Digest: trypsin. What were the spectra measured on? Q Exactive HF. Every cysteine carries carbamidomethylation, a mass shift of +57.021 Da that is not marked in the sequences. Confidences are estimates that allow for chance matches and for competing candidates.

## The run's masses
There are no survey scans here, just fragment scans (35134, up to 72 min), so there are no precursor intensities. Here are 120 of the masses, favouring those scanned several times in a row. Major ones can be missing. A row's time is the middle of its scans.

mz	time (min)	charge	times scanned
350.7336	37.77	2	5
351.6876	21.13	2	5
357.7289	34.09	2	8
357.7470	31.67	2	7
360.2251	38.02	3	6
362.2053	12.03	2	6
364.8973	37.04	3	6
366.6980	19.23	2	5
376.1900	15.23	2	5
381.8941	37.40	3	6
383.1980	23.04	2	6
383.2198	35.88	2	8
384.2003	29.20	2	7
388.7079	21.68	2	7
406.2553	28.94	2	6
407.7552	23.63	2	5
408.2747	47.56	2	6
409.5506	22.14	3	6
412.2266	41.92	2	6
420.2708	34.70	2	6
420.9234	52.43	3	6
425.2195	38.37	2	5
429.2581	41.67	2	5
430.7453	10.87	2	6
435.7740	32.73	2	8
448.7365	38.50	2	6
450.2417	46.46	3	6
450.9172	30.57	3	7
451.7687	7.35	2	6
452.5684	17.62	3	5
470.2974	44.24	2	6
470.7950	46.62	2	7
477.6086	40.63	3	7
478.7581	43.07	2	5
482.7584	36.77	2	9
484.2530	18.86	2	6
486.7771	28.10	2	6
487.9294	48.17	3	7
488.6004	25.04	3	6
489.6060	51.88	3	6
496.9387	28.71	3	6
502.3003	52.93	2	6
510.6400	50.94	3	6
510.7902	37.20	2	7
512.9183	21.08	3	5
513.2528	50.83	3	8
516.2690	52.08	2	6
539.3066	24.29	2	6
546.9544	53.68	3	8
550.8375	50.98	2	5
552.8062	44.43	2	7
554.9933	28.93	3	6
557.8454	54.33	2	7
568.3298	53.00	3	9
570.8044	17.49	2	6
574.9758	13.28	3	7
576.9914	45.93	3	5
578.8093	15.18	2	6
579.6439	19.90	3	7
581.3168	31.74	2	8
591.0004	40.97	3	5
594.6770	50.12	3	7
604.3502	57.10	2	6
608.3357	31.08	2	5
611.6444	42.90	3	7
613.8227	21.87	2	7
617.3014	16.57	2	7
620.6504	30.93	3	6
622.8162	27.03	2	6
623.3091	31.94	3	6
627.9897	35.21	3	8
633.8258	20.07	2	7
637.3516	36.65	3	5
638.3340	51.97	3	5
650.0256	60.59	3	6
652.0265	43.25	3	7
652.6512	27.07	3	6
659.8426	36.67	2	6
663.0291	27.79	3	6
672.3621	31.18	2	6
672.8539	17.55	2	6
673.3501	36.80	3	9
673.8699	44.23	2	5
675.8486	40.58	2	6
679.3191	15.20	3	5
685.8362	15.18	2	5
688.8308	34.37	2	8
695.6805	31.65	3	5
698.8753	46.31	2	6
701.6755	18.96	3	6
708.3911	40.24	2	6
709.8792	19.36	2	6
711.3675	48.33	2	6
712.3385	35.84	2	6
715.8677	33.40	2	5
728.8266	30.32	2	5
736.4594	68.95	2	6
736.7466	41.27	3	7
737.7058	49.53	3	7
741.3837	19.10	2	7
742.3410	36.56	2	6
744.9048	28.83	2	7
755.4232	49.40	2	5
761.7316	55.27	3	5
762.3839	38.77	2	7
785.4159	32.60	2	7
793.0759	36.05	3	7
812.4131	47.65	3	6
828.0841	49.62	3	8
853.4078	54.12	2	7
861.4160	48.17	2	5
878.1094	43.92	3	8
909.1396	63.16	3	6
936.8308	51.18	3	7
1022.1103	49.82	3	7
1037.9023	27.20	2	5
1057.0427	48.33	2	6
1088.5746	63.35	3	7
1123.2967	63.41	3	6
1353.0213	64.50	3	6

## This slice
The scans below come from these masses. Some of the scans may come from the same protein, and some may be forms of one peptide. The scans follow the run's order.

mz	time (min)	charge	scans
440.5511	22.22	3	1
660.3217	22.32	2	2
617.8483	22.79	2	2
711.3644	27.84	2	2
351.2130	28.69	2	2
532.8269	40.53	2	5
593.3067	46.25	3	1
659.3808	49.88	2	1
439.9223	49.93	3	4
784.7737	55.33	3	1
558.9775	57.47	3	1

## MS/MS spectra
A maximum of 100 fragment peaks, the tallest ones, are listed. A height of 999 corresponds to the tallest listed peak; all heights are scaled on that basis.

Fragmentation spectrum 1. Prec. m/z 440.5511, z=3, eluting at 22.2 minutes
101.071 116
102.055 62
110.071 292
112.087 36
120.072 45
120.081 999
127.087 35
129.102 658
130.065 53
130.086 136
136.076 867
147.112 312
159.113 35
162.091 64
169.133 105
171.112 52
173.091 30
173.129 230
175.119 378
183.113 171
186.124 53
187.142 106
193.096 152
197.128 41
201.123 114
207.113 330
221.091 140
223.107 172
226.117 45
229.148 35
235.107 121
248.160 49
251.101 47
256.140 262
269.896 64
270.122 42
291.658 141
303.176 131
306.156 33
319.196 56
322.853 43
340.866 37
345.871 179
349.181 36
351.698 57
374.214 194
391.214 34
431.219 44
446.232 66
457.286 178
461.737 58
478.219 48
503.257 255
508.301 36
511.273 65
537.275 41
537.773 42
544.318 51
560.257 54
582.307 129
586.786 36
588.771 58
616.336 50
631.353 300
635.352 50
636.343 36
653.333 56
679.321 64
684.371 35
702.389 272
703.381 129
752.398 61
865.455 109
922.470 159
Top hit: FSYGYASSPGKR - 0.99
Fragment matches:
- imm R-NH3, 112.087
- imm F, 120.081
- imm Y, 136.076
- y1, 175.119
- internal GK, 186.124
- internal YG-CO, 193.096
- a2, 207.113
- internal YG, 221.091
- internal SY-CO, 223.107
- y4^2, 229.148
- b2, 235.107
- internal SY, 251.101
- y7^2, 351.698
- y4, 457.286
- y9^2, 461.737
- y5, 544.318
- y11^2, 586.786
- y6, 631.353
- y7-H2O, 684.371
- y7, 702.389
- y8, 865.455
- y9, 922.470

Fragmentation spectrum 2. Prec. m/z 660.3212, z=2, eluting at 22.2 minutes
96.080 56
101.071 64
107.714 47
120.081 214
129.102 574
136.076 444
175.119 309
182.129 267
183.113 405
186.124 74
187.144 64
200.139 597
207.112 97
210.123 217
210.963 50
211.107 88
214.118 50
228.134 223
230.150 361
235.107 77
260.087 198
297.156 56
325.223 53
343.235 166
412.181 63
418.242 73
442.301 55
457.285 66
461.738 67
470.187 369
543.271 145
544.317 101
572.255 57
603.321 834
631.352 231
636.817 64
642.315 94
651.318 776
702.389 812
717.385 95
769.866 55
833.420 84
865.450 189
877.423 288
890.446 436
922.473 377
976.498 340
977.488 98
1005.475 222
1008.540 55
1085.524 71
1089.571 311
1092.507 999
The same neutral mass as scan 1, at another charge and at about the same time. The peaks in common include scan 1's y1, y4, y5, y6, y7, y8, y9 and y9^2.
Top hit: FSYGYASSPGKR - 0.99
Fragment matches:
- imm F, 120.081
- imm Y, 136.076
- y1, 175.119
- a2, 207.112
- b2, 235.107
- y4, 457.285
- y9^2, 461.738
- y10^2, 543.271
- y5, 544.317
- y6, 631.352
- precursor-H2O^2, 651.318
- y7, 702.389
- y8, 865.450
- y9, 922.473
- y10, 1085.524

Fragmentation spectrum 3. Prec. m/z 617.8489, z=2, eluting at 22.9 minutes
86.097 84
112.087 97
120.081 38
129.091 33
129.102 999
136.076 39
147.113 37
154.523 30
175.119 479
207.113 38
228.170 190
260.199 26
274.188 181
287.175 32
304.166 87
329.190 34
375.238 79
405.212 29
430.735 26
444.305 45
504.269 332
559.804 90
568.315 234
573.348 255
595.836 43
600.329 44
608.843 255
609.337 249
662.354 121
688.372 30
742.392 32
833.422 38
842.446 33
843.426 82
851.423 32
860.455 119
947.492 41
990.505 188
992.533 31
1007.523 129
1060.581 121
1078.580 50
Top hit: VKFTADELRR - 0.99
Fragment matches:
- imm L/I, 86.097
- imm R-NH3, 112.087
- imm F, 120.081
- y1, 175.119
- b2, 228.170
- b3, 375.238
- y7^2, 430.735
- y3, 444.305
- y8^2, 504.269
- y9-NH3^2, 559.804
- y9^2, 568.315
- y4, 573.348
- precursor-H2O^2, 608.843
- precursor-NH3^2, 609.337
- b6, 662.354
- y5, 688.372
- y6-NH3, 742.392
- y7-H2O, 842.446
- y7-NH3, 843.426
- y7, 860.455
- y8-NH3, 990.505
- y8, 1007.523
- b9, 1060.581

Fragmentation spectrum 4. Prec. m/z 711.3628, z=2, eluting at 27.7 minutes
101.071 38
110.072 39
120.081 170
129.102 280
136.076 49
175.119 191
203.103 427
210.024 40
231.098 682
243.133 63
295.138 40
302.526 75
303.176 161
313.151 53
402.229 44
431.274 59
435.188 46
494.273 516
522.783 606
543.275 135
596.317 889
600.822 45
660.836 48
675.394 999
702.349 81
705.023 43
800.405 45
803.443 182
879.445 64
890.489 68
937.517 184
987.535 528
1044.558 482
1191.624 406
Top hit: TEFGPSQPFKGAR - 0.99
Fragment matches:
- imm Q, 101.071
- imm F, 120.081
- y1, 175.119
- a2, 203.103
- b2, 231.098
- internal PSQ-H2O, 295.138
- y3, 303.176
- internal PSQ, 313.151
- y7^2, 402.229
- y4, 431.274
- b4, 435.188
- y9^2, 494.273
- y10^2, 522.783
- y11^2, 596.317
- y12^2, 660.836
- y6, 675.394
- precursor-H2O^2, 702.349
- y7, 803.443
- y8, 890.489
- y9, 987.535
- y10, 1044.558
- y11, 1191.624

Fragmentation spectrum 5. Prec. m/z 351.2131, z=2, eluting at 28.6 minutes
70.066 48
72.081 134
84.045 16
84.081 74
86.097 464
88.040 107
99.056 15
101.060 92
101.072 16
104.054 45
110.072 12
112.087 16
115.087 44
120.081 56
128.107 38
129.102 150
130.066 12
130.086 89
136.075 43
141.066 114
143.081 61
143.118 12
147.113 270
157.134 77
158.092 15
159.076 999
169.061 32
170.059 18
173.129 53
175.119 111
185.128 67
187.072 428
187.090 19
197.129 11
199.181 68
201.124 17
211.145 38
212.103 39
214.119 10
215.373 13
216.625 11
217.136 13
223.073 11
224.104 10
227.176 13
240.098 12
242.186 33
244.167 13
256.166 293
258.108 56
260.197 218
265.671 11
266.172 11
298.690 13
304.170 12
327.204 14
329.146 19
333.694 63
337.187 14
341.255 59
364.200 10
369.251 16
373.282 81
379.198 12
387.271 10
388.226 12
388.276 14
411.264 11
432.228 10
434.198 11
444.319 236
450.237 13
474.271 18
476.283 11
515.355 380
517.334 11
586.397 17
Top hit: DAAALIK - 0.99
Fragment matches:
- imm K-NH3, 84.081
- imm L/I, 86.097
- a1, 88.040
- internal AA-CO, 115.087
- y1-H2O, 129.102
- y1-NH3, 130.086
- internal AA, 143.081
- y1, 147.113
- internal AL-CO, 157.134
- a2, 159.076
- b2-H2O, 169.061
- internal AL, 185.128
- b2, 187.072
- internal LI-CO, 199.181
- internal AAA, 214.119
- internal LI, 227.176
- b3-H2O, 240.098
- y2-H2O, 242.186
- internal AAL, 256.166
- b3, 258.108
- y2, 260.197
- internal AAAL, 327.204
- b4, 329.146
- internal AALI, 369.251
- y3, 373.282
- y4, 444.319
- y5, 515.355
- y6, 586.397

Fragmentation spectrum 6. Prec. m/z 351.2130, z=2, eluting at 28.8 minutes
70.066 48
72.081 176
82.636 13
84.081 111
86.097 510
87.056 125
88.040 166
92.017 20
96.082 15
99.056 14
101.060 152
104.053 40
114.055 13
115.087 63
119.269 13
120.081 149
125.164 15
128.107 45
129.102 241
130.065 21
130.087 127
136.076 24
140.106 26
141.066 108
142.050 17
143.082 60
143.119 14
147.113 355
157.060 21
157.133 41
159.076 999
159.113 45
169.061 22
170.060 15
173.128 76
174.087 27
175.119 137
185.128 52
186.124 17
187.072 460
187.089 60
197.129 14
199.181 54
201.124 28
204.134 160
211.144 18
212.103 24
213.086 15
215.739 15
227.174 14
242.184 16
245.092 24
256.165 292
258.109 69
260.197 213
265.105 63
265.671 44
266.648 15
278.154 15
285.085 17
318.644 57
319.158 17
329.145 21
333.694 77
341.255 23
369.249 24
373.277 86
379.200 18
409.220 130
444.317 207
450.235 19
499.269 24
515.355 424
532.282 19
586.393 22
The same precursor as scan 5 and at about the same time. The peaks in common include that scan's b3, b4, y1, y2, y3, y4, y5 and y6.
Top hit: DAAALIK - 0.99
Fragment matches:
- imm K-NH3, 84.081
- imm L/I, 86.097
- a1, 88.040
- internal AA-CO, 115.087
- y1-H2O, 129.102
- y1-NH3, 130.087
- internal AA, 143.082
- y1, 147.113
- internal AL-CO, 157.133
- a2, 159.076
- b2-H2O, 169.061
- internal AL, 185.128
- b2, 187.072
- internal LI-CO, 199.181
- internal LI, 227.174
- y2-H2O, 242.184
- internal AAL, 256.165
- b3, 258.109
- y2, 260.197
- b4, 329.145
- internal AALI, 369.249
- y3, 373.277
- y4, 444.317
- y5, 515.355
- y6, 586.393

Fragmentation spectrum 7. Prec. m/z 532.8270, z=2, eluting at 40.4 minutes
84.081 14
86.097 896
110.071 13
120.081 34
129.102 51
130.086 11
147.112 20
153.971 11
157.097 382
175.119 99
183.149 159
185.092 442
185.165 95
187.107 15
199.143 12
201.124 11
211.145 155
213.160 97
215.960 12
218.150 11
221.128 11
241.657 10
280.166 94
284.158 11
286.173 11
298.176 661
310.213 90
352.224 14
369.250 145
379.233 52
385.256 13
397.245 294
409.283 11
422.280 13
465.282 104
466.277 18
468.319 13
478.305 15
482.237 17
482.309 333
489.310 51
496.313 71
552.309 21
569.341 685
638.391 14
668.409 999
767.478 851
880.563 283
Top hit: SPILSPVPVR - 0.35
Fragment matches:
- imm L/I, 86.097
- a2, 157.097
- y1, 175.119
- internal PI-CO, 183.149
- b2, 185.092
- internal LS, 201.124
- internal PI, 211.145
- b3-H2O, 280.166
- internal SPV, 284.158
- b3, 298.176
- internal LSPV, 397.245
- y9^2, 489.310
- y7, 767.478
- y8, 880.563

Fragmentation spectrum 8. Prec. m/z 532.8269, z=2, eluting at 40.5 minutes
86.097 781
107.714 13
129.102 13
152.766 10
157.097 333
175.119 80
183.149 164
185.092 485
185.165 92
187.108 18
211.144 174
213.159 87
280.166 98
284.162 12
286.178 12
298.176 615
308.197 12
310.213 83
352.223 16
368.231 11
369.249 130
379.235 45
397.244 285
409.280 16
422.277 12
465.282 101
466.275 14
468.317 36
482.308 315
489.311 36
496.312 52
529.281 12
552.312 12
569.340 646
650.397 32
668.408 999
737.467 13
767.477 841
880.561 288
Top hit: SPILSPVPVR - 0.55
Fragment matches:
- imm L/I, 86.097
- a2, 157.097
- y1, 175.119
- internal PI-CO, 183.149
- b2, 185.092
- internal PI, 211.144
- b3-H2O, 280.166
- internal SPV, 284.162
- b3, 298.176
- internal LSPV, 397.244
- y9^2, 489.311
- y7, 767.477
- y8, 880.561

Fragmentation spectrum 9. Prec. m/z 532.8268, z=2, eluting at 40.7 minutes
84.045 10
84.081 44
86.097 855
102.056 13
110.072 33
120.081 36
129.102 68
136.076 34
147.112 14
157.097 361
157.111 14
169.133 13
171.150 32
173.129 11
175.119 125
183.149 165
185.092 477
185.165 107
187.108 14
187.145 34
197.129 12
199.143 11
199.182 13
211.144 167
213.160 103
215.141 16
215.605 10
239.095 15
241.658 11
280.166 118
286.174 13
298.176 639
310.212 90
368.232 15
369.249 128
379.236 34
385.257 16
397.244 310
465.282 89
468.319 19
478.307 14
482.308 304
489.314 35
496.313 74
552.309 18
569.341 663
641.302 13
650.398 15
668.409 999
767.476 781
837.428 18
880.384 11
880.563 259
Top hit: SPILSPVPVR - 0.30
Fragment matches:
- imm L/I, 86.097
- a2, 157.097
- internal PV-CO, 169.133
- y1, 175.119
- internal PI-CO, 183.149
- b2, 185.092
- internal PV, 197.129
- internal PI, 211.144
- b3-H2O, 280.166
- b3, 298.176
- internal LSPV, 397.244
- y9^2, 489.314
- y7, 767.476
- y8, 880.563

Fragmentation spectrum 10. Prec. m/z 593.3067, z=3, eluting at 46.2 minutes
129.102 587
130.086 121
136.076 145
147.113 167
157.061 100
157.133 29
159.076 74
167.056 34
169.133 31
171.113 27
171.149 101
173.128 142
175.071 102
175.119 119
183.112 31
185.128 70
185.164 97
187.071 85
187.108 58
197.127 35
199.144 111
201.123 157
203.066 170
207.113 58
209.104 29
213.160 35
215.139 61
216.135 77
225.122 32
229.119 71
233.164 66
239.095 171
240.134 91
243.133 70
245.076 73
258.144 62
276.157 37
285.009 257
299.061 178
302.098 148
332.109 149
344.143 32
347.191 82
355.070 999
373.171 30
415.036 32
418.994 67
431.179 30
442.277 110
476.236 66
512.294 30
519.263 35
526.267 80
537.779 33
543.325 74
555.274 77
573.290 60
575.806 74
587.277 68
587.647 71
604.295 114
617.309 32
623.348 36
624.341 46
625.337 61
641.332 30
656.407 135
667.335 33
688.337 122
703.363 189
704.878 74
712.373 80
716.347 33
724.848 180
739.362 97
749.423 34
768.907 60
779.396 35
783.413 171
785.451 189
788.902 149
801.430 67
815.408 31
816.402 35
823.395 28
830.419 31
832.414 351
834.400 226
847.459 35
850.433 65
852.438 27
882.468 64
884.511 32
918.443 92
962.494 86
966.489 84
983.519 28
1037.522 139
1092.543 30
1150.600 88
Top hit: LSKDEIEKMVQEAEK with an M+1 precursor - 0.95; LSKEDIEKMVQEAEK with an M+1 precursor - 0.05
More than one sequence is compatible with the scan.
Fragment matches for the leading candidate:
- y1-H2O, 129.102
- y1-NH3, 130.086
- y1, 147.113
- a2, 173.128
- b2-H2O, 183.112
- b2, 201.123
- y2-H2O, 258.144
- y2, 276.157
- y3, 347.191
- internal KDE, 373.171
- y4, 476.236
- y13^3, 526.267
- b9^2, 537.779
- b5-H2O, 555.274
- b5, 573.290
- y5-NH3, 587.277
- y5, 604.295
- y11^2, 667.335
- y6, 703.363
- y12-NH3^2, 716.347
- y12^2, 724.848
- y13^2, 788.902
- b7, 815.408
- y7-H2O, 816.402
- y14-H2O^2, 823.395
- y14^2, 832.414
- y7, 834.400
- y8, 962.494

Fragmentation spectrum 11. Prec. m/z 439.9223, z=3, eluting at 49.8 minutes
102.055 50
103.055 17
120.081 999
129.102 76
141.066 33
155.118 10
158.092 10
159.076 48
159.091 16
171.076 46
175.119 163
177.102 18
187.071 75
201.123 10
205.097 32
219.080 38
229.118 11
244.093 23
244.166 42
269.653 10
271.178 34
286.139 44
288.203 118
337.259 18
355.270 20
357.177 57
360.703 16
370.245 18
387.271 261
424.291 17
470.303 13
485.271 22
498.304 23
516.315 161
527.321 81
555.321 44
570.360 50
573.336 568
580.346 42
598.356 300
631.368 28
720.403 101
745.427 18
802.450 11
Top hit: KLLDGAFGEVLR - 0.99
Fragment matches:
- imm E, 102.055
- imm F, 120.081
- y1-NH3, 158.092
- internal GE-CO, 159.076
- y1, 175.119
- internal FG-CO, 177.102
- internal GE, 187.071
- internal LD-CO, 201.123
- internal FG, 205.097
- internal LD, 229.118
- internal DGA, 244.093
- y2-NH3, 271.178
- internal LDG, 286.139
- y2, 288.203
- b3-H2O, 337.259
- b3, 355.270
- internal LDGA, 357.177
- y6^2, 360.703
- y3-NH3, 370.245
- y3, 387.271
- y4-H2O, 498.304
- y4, 516.315
- b5, 527.321
- y5-H2O, 555.321
- a6, 570.360
- y5, 573.336
- b6-H2O, 580.346
- b6, 598.356
- y6, 720.403
- b7, 745.427
- b8, 802.450

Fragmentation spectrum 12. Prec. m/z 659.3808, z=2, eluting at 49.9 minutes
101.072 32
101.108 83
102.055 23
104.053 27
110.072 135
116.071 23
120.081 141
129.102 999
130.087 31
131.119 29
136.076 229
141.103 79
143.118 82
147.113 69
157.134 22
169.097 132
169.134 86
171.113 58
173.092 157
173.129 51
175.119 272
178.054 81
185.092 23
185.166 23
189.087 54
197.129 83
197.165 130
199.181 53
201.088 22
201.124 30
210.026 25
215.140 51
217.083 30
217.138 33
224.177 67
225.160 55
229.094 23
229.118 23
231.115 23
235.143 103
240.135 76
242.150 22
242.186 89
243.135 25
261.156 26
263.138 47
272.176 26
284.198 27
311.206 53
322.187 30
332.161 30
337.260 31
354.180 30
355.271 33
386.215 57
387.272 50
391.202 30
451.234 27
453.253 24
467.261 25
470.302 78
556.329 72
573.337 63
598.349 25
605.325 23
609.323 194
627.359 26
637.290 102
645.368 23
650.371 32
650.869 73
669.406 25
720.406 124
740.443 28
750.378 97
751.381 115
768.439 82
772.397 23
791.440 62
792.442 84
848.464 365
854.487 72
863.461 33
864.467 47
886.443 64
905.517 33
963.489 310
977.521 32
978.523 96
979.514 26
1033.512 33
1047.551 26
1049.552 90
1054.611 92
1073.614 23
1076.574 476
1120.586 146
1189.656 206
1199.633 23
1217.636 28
The same neutral mass as scan 11, in a different charge state and at about the same time. Shared peaks include that scan's b3, b6, y1, y3, y5 and y6.
Top hit: KLLDGAFGEVLR - 0.99
Fragment matches:
- a1, 101.108
- imm E, 102.055
- imm F, 120.081
- y1, 175.119
- b2-H2O, 224.177
- b2-NH3, 225.160
- b2, 242.186
- b3-H2O, 337.260
- b3, 355.271
- y3, 387.272
- b4, 470.302
- y5, 573.337
- b6, 598.349
- precursor-H2O^2, 650.371
- precursor-NH3^2, 650.869
- y6, 720.406
- y7, 791.440
- y8, 848.464
- y9, 963.489
- y10, 1076.574
- y11, 1189.656
Another precursor seems to contribute: VYSINALGLPNR (2+, m/z 658.87): b2 263.138, y3 386.215, y6 669.406, y7 740.443, y8 854.487

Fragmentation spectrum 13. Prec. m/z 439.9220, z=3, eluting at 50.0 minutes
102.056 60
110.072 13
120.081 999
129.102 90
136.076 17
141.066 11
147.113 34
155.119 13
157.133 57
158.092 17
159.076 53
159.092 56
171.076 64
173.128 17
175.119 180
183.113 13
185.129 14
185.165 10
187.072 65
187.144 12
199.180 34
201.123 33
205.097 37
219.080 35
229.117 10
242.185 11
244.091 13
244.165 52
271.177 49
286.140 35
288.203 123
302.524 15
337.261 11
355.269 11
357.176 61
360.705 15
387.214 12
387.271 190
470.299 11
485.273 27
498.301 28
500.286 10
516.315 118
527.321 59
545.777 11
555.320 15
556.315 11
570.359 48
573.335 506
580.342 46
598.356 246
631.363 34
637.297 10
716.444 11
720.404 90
Same precursor as scan 11 and at about the same time. Recurring here: scan 11's b6, y1, y2, y3, y4, y5, y6 and y6^2.
Top hit: KLLDGAFGEVLR - 0.99
Fragment matches:
- imm E, 102.056
- imm F, 120.081
- y1-NH3, 158.092
- internal GE-CO, 159.076
- y1, 175.119
- internal GE, 187.072
- internal LD-CO, 201.123
- internal FG, 205.097
- internal LD, 229.117
- b2, 242.185
- internal DGA, 244.091
- y2-NH3, 271.177
- internal LDG, 286.140
- y2, 288.203
- b3-H2O, 337.261
- b3, 355.269
- internal LDGA, 357.176
- y6^2, 360.705
- y7-H2O^2, 387.214
- y3, 387.271
- b4, 470.299
- y4-H2O, 498.301
- y4, 516.315
- b5, 527.321
- y5-H2O, 555.320
- y5-NH3, 556.315
- a6, 570.359
- y5, 573.335
- b6-H2O, 580.342
- b6, 598.356
- y6, 720.404

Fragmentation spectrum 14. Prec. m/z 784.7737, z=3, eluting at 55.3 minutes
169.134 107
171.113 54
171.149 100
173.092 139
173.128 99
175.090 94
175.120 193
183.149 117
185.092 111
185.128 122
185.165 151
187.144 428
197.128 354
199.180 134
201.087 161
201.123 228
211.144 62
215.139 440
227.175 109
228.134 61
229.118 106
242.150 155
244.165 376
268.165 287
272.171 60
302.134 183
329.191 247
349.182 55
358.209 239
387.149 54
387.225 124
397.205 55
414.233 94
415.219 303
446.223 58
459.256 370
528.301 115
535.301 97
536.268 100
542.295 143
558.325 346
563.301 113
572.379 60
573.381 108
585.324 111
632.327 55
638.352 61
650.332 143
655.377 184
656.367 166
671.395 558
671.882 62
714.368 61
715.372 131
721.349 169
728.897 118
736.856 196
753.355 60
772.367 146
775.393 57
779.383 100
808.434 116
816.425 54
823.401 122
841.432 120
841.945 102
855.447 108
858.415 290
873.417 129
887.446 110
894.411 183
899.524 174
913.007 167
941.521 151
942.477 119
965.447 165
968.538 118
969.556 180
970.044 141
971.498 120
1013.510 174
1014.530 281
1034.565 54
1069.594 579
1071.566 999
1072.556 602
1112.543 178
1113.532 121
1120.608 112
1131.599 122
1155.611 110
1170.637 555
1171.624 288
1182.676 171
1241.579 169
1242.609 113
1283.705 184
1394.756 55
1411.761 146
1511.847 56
Top hit: LTAEIGEKVQIVGDDLLVTNPK - 0.99
Fragment matches:
- internal IG, 171.113
- internal TA, 173.092
- internal VT-CO, 173.128
- a2, 187.144
- b2-H2O, 197.128
- internal LL-CO, 199.180
- internal AE, 201.087
- internal VT, 201.123
- b2, 215.139
- internal LL, 227.175
- internal VQ, 228.134
- internal DL, 229.118
- internal QI, 242.150
- y2, 244.165
- b3-H2O, 268.165
- internal TAE, 302.134
- y3, 358.209
- internal VGDD, 387.149
- a4, 387.225
- b4-H2O, 397.205
- internal GEKV, 414.233
- b4, 415.219
- y4, 459.256
- b5, 528.301
- b10^2, 535.301
- y5, 558.325
- b6, 585.324
- b7, 714.368
- y8, 899.524
- y17^2, 913.007
- b9, 941.521
- y18^2, 969.556
- y9, 1014.530
- b10, 1069.594
- y10, 1071.566
- y11, 1170.637
- b11, 1182.676
- y12, 1283.705
- y13-NH3, 1394.756
- y13, 1411.761

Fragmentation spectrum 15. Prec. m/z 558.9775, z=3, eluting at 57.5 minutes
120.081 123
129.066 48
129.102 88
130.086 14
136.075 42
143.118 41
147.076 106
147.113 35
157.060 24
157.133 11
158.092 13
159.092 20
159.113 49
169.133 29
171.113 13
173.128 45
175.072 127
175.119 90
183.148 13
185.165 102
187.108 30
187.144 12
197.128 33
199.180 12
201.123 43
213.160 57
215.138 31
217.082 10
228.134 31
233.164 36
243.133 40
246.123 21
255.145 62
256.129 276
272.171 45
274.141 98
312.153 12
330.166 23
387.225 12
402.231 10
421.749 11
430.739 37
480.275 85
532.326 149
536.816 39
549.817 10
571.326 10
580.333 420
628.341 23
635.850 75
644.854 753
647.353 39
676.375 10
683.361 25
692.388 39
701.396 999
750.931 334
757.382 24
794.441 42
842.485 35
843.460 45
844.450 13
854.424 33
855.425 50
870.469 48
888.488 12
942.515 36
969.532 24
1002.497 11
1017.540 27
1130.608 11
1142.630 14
Top hit: SSVLESIVGRDFLPR - 0.99
Fragment matches:
- imm F, 120.081
- a2, 147.076
- b2-H2O, 157.060
- y1-NH3, 158.092
- internal SV-CO, 159.113
- internal SI-CO, 173.128
- b2, 175.072
- y1, 175.119
- internal VL-CO, 185.165
- internal SV, 187.108
- internal SI, 201.123
- internal VL, 213.160
- internal LE-CO, 215.138
- internal ES, 217.082
- internal LE, 243.133
- y2-NH3, 255.145
- b3-H2O, 256.129
- y2, 272.171
- b3, 274.141
- internal LES-H2O, 312.153
- internal LES, 330.166
- b4, 387.225
- y6^2, 402.231
- y7^2, 430.739
- y8^2, 480.275
- y4, 532.326
- y9^2, 536.816
- y10-H2O^2, 571.326
- y10^2, 580.333
- y11-H2O^2, 635.850
- y11^2, 644.854
- y5, 647.353
- y12-H2O^2, 692.388
- y12^2, 701.396
- y13^2, 750.931
- y14^2, 794.441
- y8-NH3, 942.515
- y10-NH3, 1142.630

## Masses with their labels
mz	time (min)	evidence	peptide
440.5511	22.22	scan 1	FSYGYASSPGKR
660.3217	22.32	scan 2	FSYGYASSPGKR
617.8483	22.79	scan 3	VKFTADELRR
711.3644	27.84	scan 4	TEFGPSQPFKGAR
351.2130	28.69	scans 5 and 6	DAAALIK
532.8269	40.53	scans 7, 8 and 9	SPILSPVPVR (uncertain)
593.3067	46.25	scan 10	LSKDEIEKMVQEAEK with an M+1 precursor
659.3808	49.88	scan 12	KLLDGAFGEVLR
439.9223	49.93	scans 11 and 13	KLLDGAFGEVLR
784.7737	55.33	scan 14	LTAEIGEKVQIVGDDLLVTNPK
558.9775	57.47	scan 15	SSVLESIVGRDFLPR